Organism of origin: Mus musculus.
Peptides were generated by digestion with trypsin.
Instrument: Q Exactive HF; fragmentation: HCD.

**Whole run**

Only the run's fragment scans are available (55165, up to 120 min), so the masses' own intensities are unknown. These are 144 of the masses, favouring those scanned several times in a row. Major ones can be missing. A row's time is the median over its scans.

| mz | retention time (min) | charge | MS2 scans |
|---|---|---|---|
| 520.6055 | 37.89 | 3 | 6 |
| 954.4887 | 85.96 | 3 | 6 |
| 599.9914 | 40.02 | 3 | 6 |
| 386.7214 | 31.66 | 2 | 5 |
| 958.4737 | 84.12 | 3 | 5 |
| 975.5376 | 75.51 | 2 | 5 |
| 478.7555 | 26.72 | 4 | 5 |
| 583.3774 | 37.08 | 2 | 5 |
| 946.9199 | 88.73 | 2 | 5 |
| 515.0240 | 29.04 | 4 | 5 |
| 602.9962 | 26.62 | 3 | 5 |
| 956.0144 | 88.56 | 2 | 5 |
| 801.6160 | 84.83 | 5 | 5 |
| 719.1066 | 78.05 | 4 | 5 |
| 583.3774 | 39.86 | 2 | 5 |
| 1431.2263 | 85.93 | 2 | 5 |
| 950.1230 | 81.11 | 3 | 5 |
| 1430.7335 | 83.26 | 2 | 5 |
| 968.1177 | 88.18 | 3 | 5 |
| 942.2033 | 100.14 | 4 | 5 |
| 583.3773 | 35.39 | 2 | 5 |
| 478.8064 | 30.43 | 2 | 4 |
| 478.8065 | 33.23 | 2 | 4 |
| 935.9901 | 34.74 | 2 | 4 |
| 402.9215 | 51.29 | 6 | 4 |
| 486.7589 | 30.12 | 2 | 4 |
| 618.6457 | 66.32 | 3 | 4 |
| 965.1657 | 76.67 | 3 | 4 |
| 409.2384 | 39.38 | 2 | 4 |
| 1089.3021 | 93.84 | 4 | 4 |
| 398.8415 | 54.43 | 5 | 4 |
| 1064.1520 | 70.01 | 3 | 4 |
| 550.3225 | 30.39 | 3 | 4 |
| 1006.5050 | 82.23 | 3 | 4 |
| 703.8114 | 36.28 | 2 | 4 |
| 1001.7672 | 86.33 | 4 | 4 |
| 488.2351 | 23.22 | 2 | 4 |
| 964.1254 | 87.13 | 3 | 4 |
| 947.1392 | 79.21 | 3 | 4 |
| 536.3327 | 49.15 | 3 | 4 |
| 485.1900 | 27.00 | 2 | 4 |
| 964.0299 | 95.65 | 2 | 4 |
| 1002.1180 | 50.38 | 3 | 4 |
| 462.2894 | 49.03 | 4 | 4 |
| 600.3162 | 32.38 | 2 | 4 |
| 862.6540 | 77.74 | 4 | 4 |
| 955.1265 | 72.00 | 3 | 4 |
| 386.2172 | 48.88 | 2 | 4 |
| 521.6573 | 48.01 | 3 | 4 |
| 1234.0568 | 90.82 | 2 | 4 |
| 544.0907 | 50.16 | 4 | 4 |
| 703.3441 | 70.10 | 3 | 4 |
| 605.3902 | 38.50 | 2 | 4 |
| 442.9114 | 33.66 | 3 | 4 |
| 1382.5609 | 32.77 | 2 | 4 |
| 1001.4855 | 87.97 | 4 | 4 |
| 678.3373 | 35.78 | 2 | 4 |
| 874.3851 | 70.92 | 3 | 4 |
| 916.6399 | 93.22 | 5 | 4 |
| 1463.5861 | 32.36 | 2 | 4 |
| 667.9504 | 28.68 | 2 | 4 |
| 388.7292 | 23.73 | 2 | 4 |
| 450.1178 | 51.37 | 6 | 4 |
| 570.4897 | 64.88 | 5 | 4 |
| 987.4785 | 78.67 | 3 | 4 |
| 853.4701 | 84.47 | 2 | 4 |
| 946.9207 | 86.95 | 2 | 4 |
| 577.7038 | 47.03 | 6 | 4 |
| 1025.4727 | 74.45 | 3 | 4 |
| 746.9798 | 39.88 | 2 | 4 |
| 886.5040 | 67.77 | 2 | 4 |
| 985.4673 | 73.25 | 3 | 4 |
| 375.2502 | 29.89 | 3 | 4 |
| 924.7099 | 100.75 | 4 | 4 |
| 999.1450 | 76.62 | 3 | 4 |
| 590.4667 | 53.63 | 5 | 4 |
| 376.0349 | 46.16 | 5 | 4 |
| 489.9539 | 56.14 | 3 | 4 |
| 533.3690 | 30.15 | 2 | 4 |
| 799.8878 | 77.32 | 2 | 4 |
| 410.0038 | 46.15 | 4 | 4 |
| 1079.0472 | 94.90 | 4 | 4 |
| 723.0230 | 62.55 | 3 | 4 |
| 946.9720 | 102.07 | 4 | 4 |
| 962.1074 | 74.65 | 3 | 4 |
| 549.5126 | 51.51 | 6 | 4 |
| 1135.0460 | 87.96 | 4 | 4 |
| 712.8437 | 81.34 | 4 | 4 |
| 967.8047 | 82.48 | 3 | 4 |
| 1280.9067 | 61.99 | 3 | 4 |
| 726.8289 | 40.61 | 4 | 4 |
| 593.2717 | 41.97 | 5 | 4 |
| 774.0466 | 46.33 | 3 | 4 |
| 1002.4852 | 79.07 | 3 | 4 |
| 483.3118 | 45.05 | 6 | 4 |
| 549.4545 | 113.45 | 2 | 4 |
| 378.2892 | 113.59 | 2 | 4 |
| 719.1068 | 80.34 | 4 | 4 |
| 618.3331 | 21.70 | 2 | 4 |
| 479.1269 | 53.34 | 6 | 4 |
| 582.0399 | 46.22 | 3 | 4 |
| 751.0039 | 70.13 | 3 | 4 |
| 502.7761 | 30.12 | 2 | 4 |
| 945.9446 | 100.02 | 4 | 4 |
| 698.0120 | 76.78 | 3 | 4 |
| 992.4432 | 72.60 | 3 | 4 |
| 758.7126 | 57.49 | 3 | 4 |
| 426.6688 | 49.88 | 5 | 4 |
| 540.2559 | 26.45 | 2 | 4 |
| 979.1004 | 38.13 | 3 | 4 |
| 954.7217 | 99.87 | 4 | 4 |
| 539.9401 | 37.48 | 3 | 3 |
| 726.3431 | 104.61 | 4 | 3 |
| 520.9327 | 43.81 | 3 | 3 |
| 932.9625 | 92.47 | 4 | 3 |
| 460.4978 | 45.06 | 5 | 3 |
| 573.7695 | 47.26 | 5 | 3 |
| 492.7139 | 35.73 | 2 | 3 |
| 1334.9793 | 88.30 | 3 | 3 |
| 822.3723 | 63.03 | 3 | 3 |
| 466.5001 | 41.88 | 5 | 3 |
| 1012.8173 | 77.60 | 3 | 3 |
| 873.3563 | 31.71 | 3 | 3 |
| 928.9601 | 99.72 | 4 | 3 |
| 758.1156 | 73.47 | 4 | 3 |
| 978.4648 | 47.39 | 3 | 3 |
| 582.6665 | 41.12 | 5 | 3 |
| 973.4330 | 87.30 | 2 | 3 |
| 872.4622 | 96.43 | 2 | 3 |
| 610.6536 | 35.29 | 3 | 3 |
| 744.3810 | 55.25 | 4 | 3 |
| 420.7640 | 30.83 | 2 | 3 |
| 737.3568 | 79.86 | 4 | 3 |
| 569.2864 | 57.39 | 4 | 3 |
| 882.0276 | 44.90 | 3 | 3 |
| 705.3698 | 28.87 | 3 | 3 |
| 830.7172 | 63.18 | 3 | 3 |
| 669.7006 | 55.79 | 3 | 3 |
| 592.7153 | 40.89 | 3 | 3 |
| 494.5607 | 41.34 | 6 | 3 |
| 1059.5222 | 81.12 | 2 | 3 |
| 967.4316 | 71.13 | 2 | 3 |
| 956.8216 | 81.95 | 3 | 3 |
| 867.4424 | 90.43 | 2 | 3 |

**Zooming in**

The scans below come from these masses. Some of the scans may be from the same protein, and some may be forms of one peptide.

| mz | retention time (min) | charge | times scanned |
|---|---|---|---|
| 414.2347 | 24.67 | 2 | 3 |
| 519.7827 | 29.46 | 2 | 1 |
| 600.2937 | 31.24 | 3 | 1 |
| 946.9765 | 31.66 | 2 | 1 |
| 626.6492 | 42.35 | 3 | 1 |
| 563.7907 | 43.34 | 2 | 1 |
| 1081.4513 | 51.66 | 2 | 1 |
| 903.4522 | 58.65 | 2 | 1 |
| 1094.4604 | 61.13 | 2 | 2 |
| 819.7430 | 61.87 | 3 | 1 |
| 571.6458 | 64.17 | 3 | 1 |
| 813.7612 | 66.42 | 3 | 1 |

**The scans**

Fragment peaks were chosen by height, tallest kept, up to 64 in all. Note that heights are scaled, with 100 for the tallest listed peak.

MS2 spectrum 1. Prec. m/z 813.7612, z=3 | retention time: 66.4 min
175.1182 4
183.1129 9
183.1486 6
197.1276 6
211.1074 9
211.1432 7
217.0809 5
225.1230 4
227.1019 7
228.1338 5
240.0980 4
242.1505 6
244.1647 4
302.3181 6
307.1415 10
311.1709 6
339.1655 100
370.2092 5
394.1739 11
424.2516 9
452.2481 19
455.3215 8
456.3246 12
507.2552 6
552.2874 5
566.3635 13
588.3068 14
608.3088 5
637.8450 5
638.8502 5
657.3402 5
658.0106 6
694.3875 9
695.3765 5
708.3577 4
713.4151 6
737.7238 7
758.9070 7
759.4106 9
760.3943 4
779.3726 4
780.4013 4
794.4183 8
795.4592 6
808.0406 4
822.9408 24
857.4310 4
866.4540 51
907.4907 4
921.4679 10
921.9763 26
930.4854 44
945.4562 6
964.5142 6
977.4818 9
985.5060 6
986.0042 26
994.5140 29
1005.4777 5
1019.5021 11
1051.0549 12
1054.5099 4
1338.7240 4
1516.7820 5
Peptide matches:
1. [-17.0265]-QVQLQQSGAELVRPGASVTLSC[+57.0215]K - very high
Peak identities: a_2 (183.1129), b_2 (211.1074), int(VQ) (228.1338), int(QL) (242.1505), y_2 (307.1415), a_3 (311.1709), b_3 (339.1655), int(QLQ) (370.2092), y_3 (394.1739), a_4 (424.2516), b_4 (452.2481), y_4 (507.2552), y_11^2 (588.3068), y_5 (608.3088), y_12^2 (637.8450), y_13^2 (694.3875), b_6 (708.3577), y_14^2 (758.9070), b_14^2 (759.4106), y_7 (794.4183), y_16^2 (822.9408), y_17^2 (866.4540), b_18-18^2 (907.4907), y_18-18^2 (921.4679), y_18-17^2 (921.9763), y_18^2 (930.4854), y_19-18^2 (985.5060), y_19-17^2 (986.0042), y_19^2 (994.5140), y_10 (1019.5021), y_20^2 (1051.0549)

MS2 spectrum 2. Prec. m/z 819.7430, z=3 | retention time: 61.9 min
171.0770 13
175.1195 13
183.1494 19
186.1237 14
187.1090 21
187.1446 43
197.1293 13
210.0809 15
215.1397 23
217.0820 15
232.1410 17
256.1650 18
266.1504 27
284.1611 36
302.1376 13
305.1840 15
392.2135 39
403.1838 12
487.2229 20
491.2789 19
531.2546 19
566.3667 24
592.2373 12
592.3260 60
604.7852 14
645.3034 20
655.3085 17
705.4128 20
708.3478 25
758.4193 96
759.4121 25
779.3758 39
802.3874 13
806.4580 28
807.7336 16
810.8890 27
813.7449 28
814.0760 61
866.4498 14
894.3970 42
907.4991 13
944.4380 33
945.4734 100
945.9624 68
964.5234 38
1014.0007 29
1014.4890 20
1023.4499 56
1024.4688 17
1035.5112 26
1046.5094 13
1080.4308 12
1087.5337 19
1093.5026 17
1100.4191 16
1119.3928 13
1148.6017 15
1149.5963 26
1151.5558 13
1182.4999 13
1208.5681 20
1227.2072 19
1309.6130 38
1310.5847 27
Peptide matches:
1. [+42.0106]-QLFHPEQLITGKEDAANNYAR - moderate
Peak identities: b_1 (171.0770), y_1 (175.1195), a_2 (256.1650), b_2-18 (266.1504), b_2 (284.1611), y_11^2 (604.7852), y_12^2 (655.3085), y_6 (708.3478), y_7 (779.3758), p-18^3 (813.7449), p-17^3 (814.0760), b_15-18^2 (866.4498), y_8 (894.3970), y_17^2 (945.4734), y_18^2 (1014.0007), y_9 (1023.4499), b_8 (1035.5112), y_19^2 (1087.5337), b_9 (1148.6017), y_10 (1151.5558), y_11 (1208.5681), y_12 (1309.6130)

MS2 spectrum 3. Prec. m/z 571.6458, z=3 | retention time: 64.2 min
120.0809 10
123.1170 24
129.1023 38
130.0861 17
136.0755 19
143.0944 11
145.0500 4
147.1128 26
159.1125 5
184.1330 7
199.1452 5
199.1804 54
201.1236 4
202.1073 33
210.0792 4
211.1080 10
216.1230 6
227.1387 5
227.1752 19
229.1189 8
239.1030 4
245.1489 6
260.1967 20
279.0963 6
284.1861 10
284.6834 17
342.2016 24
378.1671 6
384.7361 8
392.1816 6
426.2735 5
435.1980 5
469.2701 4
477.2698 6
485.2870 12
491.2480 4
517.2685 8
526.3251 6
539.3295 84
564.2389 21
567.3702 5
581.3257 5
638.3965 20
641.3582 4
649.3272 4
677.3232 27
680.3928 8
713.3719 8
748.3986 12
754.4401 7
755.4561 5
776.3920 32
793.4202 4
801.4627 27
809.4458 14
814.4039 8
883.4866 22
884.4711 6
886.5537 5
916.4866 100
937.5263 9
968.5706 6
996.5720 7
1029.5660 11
Peptide matches:
1. RYDEIVKEVSAYIK - very high
Peak identities: y_1-18 (129.1023), y_1-17 (130.0861), immonium Y (136.0755), y_1 (147.1128), y_2 (260.1967), int(EIV) (342.2016), b_3 (435.1980), y_8^2 (469.2701), y_4-17 (477.2698), b_8^2 (517.2685), b_4 (564.2389), y_5 (581.3257), a_5 (649.3272), b_5 (677.3232), y_6 (680.3928), a_6 (748.3986), b_6 (776.3920), y_7 (809.4458), y_8 (937.5263)

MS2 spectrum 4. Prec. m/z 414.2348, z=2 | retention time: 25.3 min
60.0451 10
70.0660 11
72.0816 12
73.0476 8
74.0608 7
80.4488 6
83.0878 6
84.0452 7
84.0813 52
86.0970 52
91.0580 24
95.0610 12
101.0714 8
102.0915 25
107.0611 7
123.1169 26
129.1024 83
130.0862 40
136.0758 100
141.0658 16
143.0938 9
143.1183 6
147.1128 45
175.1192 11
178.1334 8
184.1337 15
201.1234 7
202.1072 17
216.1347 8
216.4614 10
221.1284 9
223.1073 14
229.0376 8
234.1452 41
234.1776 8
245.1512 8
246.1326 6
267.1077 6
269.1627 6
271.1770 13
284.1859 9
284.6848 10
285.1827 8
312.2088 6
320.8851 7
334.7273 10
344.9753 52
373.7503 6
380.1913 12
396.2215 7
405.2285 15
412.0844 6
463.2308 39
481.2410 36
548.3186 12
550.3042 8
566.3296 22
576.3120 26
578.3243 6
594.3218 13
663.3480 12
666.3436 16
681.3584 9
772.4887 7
Peptide matches:
1. [+42.0106]-THISISK - low
2. LHETLSK - low
Another sequence also explains some of the peaks.
Peak identities, taking the likeliest candidate: immonium S (60.0451), immonium T (74.0608), immonium K-17 (84.0813), immonium L/I (86.0970), y_1-18 (129.1024), y_1-17 (130.0862), y_1 (147.1128), y_2-18 (216.1347), y_2 (234.1452), p-18^2 (405.2285), b_4-18 (463.2308), b_4 (481.2410), a_5 (566.3296), b_5-18 (576.3120), b_5 (594.3218), b_6-18 (663.3480), b_6 (681.3584)

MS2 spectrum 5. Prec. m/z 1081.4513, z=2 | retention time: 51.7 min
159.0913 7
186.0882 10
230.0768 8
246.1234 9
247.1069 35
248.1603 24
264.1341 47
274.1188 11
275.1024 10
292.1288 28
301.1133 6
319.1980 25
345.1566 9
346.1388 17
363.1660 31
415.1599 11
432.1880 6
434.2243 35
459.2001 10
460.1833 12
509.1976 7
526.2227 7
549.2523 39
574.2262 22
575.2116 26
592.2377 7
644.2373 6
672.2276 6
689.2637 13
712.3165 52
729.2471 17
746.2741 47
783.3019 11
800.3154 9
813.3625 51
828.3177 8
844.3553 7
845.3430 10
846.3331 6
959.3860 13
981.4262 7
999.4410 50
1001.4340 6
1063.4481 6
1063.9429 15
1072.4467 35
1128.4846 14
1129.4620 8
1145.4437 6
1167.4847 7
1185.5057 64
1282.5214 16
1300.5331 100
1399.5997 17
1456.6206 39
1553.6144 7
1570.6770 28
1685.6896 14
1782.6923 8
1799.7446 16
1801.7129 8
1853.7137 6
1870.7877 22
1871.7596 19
Peptide matches:
1. QYANDNGVDGEWTYDDATK - very high
Peak identities: immonium W (159.0913), int(AN) (186.0882), int(ND) (230.0768), y_2 (248.1603), a_2 (264.1341), b_2-18 (274.1188), b_2-17 (275.1024), b_2 (292.1288), int(AND) (301.1133), y_3 (319.1980), b_3-18 (345.1566), b_3-17 (346.1388), b_3 (363.1660), int(ANDN) (415.1599), y_4 (434.2243), b_4-18 (459.2001), b_4-17 (460.1833), y_5 (549.2523), b_5-18 (574.2262), b_5-17 (575.2116), b_5 (592.2377), y_6 (712.3165), b_7-17 (746.2741), y_7 (813.3625), b_8-18 (844.3553), b_8-17 (845.3430), b_9-18 (959.3860), y_8-18 (981.4262), y_8 (999.4410), p-18^2 (1072.4467), y_9 (1128.4846), b_11-18 (1145.4437), y_10-18 (1167.4847), y_10 (1185.5057), y_11-18 (1282.5214), y_11 (1300.5331), y_12 (1399.5997), y_13 (1456.6206), y_14 (1570.6770), y_15 (1685.6896), y_16 (1799.7446), y_17 (1870.7877)

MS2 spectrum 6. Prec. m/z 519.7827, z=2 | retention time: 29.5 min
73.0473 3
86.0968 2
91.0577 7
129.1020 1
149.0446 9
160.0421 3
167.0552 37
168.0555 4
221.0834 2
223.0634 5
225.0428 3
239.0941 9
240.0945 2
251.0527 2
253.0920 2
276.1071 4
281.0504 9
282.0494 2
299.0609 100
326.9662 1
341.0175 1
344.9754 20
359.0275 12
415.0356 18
Peptide matches:
1. DHAVDLIQK - low
Peak identities: immonium L/I (86.0968), y_1-18 (129.1020), b_2 (253.0920)

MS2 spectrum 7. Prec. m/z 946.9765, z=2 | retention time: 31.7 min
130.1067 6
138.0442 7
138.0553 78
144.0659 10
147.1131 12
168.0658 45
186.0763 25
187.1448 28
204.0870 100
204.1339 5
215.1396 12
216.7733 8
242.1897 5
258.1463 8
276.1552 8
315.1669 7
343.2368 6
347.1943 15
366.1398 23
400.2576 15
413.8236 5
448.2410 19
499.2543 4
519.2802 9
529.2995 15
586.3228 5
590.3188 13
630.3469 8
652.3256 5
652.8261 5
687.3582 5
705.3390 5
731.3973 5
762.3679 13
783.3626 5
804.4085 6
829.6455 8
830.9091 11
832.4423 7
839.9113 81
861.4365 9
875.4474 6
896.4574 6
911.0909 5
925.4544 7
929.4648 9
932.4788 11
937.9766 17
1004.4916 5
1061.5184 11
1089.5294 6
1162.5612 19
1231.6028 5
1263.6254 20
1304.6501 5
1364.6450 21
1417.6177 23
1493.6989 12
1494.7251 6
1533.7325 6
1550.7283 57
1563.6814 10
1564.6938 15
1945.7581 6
Peptide matches:
1. TLKGETTTE[+57.0215]AVDAATAEK - low
2. TLKGETTTEAVD[+57.0215]AATAEK - very low
Same sequence; the site is what is uncertain.
Peak identities, taking the likeliest candidate: y_1 (147.1131), a_2 (187.1448), b_2 (215.1396), y_2-18 (258.1463), y_2 (276.1552), int(KGE) (315.1669), b_3 (343.2368), y_3 (347.1943), b_4 (400.2576), y_4 (448.2410), y_5 (519.2802), b_5 (529.2995), y_6 (590.3188), b_6 (630.3469), b_12^2 (652.3256), b_12^2+i (652.8261), y_7 (705.3390), b_7 (731.3973), y_8 (804.4085), y_16-18^2 (830.9091), b_8 (832.4423), y_16^2 (839.9113), y_9 (875.4474), y_17^2 (896.4574), p-18^2 (937.9766), y_10 (1061.5184), b_10 (1089.5294), y_11 (1162.5612), y_12 (1263.6254), y_13 (1364.6450), y_14 (1493.6989), y_15 (1550.7283)

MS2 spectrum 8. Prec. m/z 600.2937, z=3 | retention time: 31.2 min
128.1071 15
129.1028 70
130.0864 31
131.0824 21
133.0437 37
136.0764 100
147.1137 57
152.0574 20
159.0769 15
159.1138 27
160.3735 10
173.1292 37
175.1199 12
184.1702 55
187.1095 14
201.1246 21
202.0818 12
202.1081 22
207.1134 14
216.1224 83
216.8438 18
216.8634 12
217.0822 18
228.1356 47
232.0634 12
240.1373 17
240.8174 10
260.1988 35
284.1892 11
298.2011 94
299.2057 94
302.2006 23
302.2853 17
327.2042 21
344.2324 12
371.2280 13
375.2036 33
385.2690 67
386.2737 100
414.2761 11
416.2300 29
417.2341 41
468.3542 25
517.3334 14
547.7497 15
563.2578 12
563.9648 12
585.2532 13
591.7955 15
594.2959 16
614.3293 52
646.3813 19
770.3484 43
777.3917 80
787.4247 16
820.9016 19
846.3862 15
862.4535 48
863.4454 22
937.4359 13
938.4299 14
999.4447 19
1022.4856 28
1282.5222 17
Peptide matches:
1. SALRDAYC[+57.0215]SEEKELK - very high
Peak identities: y_1-18 (129.1028), y_1-17 (130.0864), a_2 (131.0824), immonium C(cam) (133.0437), immonium Y (136.0764), y_1 (147.1137), b_2 (159.0769), y_2 (260.1988), y_3-18 (371.2280), y_4 (517.3334), p-18^3 (594.2959), b_6 (614.3293), y_5 (646.3813), b_13^2 (770.3484), b_7 (777.3917), y_13^2 (820.9016), y_7 (862.4535), b_8 (937.4359), y_8 (1022.4856), b_11 (1282.5222)

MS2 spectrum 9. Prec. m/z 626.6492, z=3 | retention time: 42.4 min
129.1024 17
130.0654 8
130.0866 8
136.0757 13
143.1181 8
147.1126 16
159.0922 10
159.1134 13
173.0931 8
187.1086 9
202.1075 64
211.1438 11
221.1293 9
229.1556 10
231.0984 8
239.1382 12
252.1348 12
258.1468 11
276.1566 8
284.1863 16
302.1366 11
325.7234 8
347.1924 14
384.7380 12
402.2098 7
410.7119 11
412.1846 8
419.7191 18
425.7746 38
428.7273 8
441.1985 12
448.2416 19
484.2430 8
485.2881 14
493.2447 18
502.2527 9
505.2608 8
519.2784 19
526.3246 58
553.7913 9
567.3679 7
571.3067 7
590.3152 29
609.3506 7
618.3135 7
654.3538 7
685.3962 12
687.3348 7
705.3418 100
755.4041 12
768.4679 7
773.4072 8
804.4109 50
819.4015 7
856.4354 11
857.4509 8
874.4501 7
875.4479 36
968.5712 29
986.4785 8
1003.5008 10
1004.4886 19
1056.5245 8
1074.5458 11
Peptide matches:
1. [+42.0106]-TLKGETTTEAVDAATAEK - moderate
Peak identities: y_1-18 (129.1024), y_1-17 (130.0866), y_1 (147.1126), int(AT) (173.0931), a_2 (229.1556), int(ET) (231.0984), b_2-18 (239.1382), y_2-18 (258.1468), y_2 (276.1566), int(TEA) (302.1366), y_3 (347.1924), b_8-18^2 (428.7273), y_4 (448.2416), b_9-18^2 (493.2447), b_9^2 (502.2527), y_5 (519.2784), b_5 (571.3067), y_6 (590.3152), b_6-18 (654.3538), y_7-18 (687.3348), y_7 (705.3418), b_7-18 (755.4041), b_7 (773.4072), y_8 (804.4109), b_8-18 (856.4354), y_9-18 (857.4509), b_8 (874.4501), y_9 (875.4479), b_9-17 (986.4785), b_9 (1003.5008), y_10 (1004.4886), b_10-18 (1056.5245), b_10 (1074.5458)

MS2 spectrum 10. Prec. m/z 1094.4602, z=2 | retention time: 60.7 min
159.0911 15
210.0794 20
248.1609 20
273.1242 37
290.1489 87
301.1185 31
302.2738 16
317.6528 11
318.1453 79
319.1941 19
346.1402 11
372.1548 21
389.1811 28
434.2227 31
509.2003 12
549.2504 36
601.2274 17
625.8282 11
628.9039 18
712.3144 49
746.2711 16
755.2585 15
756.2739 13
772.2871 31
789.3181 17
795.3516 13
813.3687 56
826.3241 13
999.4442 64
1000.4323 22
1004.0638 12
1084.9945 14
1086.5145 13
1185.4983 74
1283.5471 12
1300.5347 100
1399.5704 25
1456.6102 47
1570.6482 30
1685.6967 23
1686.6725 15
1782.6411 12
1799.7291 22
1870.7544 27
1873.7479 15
Peptide matches:
1. [+26.0157]-QYANDNGVDGEWTYDDATK - very low
Peak identities: immonium W (159.0911), y_2 (248.1609), a_2 (290.1489), b_2-17 (301.1185), b_2 (318.1453), y_3 (319.1941), b_3-17 (372.1548), b_3 (389.1811), y_4 (434.2227), y_5 (549.2504), b_5-17 (601.2274), y_6 (712.3144), b_7-17 (772.2871), b_7 (789.3181), y_7-18 (795.3516), y_7 (813.3687), y_8 (999.4442), y_10 (1185.4983), y_11 (1300.5347), y_13 (1456.6102), y_14 (1570.6482), y_15 (1685.6967), y_16 (1799.7291), y_17 (1870.7544)

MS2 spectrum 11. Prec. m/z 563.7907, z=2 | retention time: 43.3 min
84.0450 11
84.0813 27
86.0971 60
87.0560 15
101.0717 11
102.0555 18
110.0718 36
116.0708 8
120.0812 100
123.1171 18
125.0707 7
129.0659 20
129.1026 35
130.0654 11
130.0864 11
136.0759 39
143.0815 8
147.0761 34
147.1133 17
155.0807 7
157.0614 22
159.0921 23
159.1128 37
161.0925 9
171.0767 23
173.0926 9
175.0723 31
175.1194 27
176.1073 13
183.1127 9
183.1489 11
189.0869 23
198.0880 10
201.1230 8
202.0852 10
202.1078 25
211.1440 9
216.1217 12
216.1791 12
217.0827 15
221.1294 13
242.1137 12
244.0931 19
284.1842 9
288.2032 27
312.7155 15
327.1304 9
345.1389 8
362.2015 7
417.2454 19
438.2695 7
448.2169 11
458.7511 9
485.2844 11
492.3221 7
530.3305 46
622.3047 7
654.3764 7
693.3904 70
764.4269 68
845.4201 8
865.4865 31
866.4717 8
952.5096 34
Peptide matches:
1. SSSTAYLELR - very high
Peak identities: immonium E-18 (84.0450), immonium L/I (86.0971), immonium E (102.0555), immonium Y (136.0759), a_2 (147.0761), int(TA-18) (155.0807), b_2-18 (157.0614), int(ST-28) (161.0925), int(ST-18) (171.0767), int(TA) (173.0926), b_2 (175.0723), y_1 (175.1194), int(ST) (189.0869), b_3-18 (244.0931), y_2 (288.2032), b_4-18 (345.1389), y_3 (417.2454), y_4 (530.3305), y_5 (693.3904), y_6 (764.4269), y_7 (865.4865), y_8 (952.5096)

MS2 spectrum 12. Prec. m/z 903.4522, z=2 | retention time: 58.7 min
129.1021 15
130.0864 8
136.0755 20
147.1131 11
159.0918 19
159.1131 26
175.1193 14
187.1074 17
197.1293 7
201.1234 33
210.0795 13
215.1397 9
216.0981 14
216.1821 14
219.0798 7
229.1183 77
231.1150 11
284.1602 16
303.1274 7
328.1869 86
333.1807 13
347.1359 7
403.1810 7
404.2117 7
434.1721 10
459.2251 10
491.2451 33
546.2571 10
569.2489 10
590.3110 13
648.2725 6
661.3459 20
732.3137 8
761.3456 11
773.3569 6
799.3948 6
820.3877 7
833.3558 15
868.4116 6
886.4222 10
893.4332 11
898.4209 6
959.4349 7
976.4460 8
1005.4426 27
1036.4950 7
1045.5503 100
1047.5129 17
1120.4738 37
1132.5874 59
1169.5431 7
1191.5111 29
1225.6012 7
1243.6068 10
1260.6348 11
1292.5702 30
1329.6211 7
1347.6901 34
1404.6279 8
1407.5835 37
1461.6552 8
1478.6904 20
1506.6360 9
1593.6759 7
Peptide matches:
1. DIVMSQSPSSLAVSAGEK - moderate
Peak identities: y_1-18 (129.1021), y_1-17 (130.0864), y_1 (147.1131), int(VS-28) (159.1131), int(VS) (187.1074), a_2 (201.1234), int(SQ) (216.0981), int(MS) (219.0798), b_2 (229.1183), int(VM) (231.1150), int(SQS) (303.1274), b_3 (328.1869), y_3 (333.1807), int(MSQ) (347.1359), y_4 (404.2117), int(MSQS) (434.1721), b_4 (459.2251), y_5 (491.2451), b_5 (546.2571), y_6 (590.3110), y_7 (661.3459), b_7 (761.3456), y_11 (1045.5503), y_12 (1132.5874), y_13-17 (1243.6068), y_13 (1260.6348), y_14 (1347.6901), y_15 (1478.6904)

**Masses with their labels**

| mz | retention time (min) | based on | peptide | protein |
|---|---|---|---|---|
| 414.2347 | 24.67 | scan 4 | [+42.0106]-THISISK (only a guess) | C4b (or a close relative), if the peptide is right |
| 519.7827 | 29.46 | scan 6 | DHAVDLIQK (uncertain) | C4b, if the peptide is right |
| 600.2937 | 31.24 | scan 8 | SALRDAYC[+57.0215]SEEKELK | Map1b |
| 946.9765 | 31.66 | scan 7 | TLKGETTTE[+57.0215]AVDAATAEK (uncertain) | spg of Streptococcus sp., a contaminant, if the peptide is right |
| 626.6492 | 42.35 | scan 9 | [+42.0106]-TLKGETTTEAVDAATAEK (uncertain) | spg of Streptococcus sp., a contaminant, if the peptide is right |
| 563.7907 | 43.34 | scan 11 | SSSTAYLELR | a variant or close relative of Anti-HIV fusion peptide monocolonal anitbody heavy chain vFP7.03 (A0A2S0DFH7) |
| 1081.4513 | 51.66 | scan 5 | QYANDNGVDGEWTYDDATK | spg of Streptococcus sp., a contaminant |
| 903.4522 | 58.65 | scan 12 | DIVMSQSPSSLAVSAGEK (uncertain) | a variant or close relative of Igkv8-30, if the peptide is right |
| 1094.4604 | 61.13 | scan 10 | [+26.0157]-QYANDNGVDGEWTYDDATK (only a guess) | spg of Streptococcus sp., a contaminant, if the peptide is right |
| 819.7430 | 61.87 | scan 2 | [+42.0106]-QLFHPEQLITGKEDAANNYAR (uncertain) | Tuba1a (or a close relative), if the peptide is right |
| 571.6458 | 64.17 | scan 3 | RYDEIVKEVSAYIK | Eef1a2 |
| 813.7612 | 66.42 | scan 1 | [-17.0265]-QVQLQQSGAELVRPGASVTLSC[+57.0215]K | Anti-HIV fusion peptide monocolonal anitbody heavy chain vFP7.03 (A0A2S0DFH7) |

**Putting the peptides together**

- Scans 1 and 11: 2 peptides of Anti-HIV fusion peptide monocolonal anitbody heavy chain vFP7.03 (A0A2S0DFH7) or of its close relatives.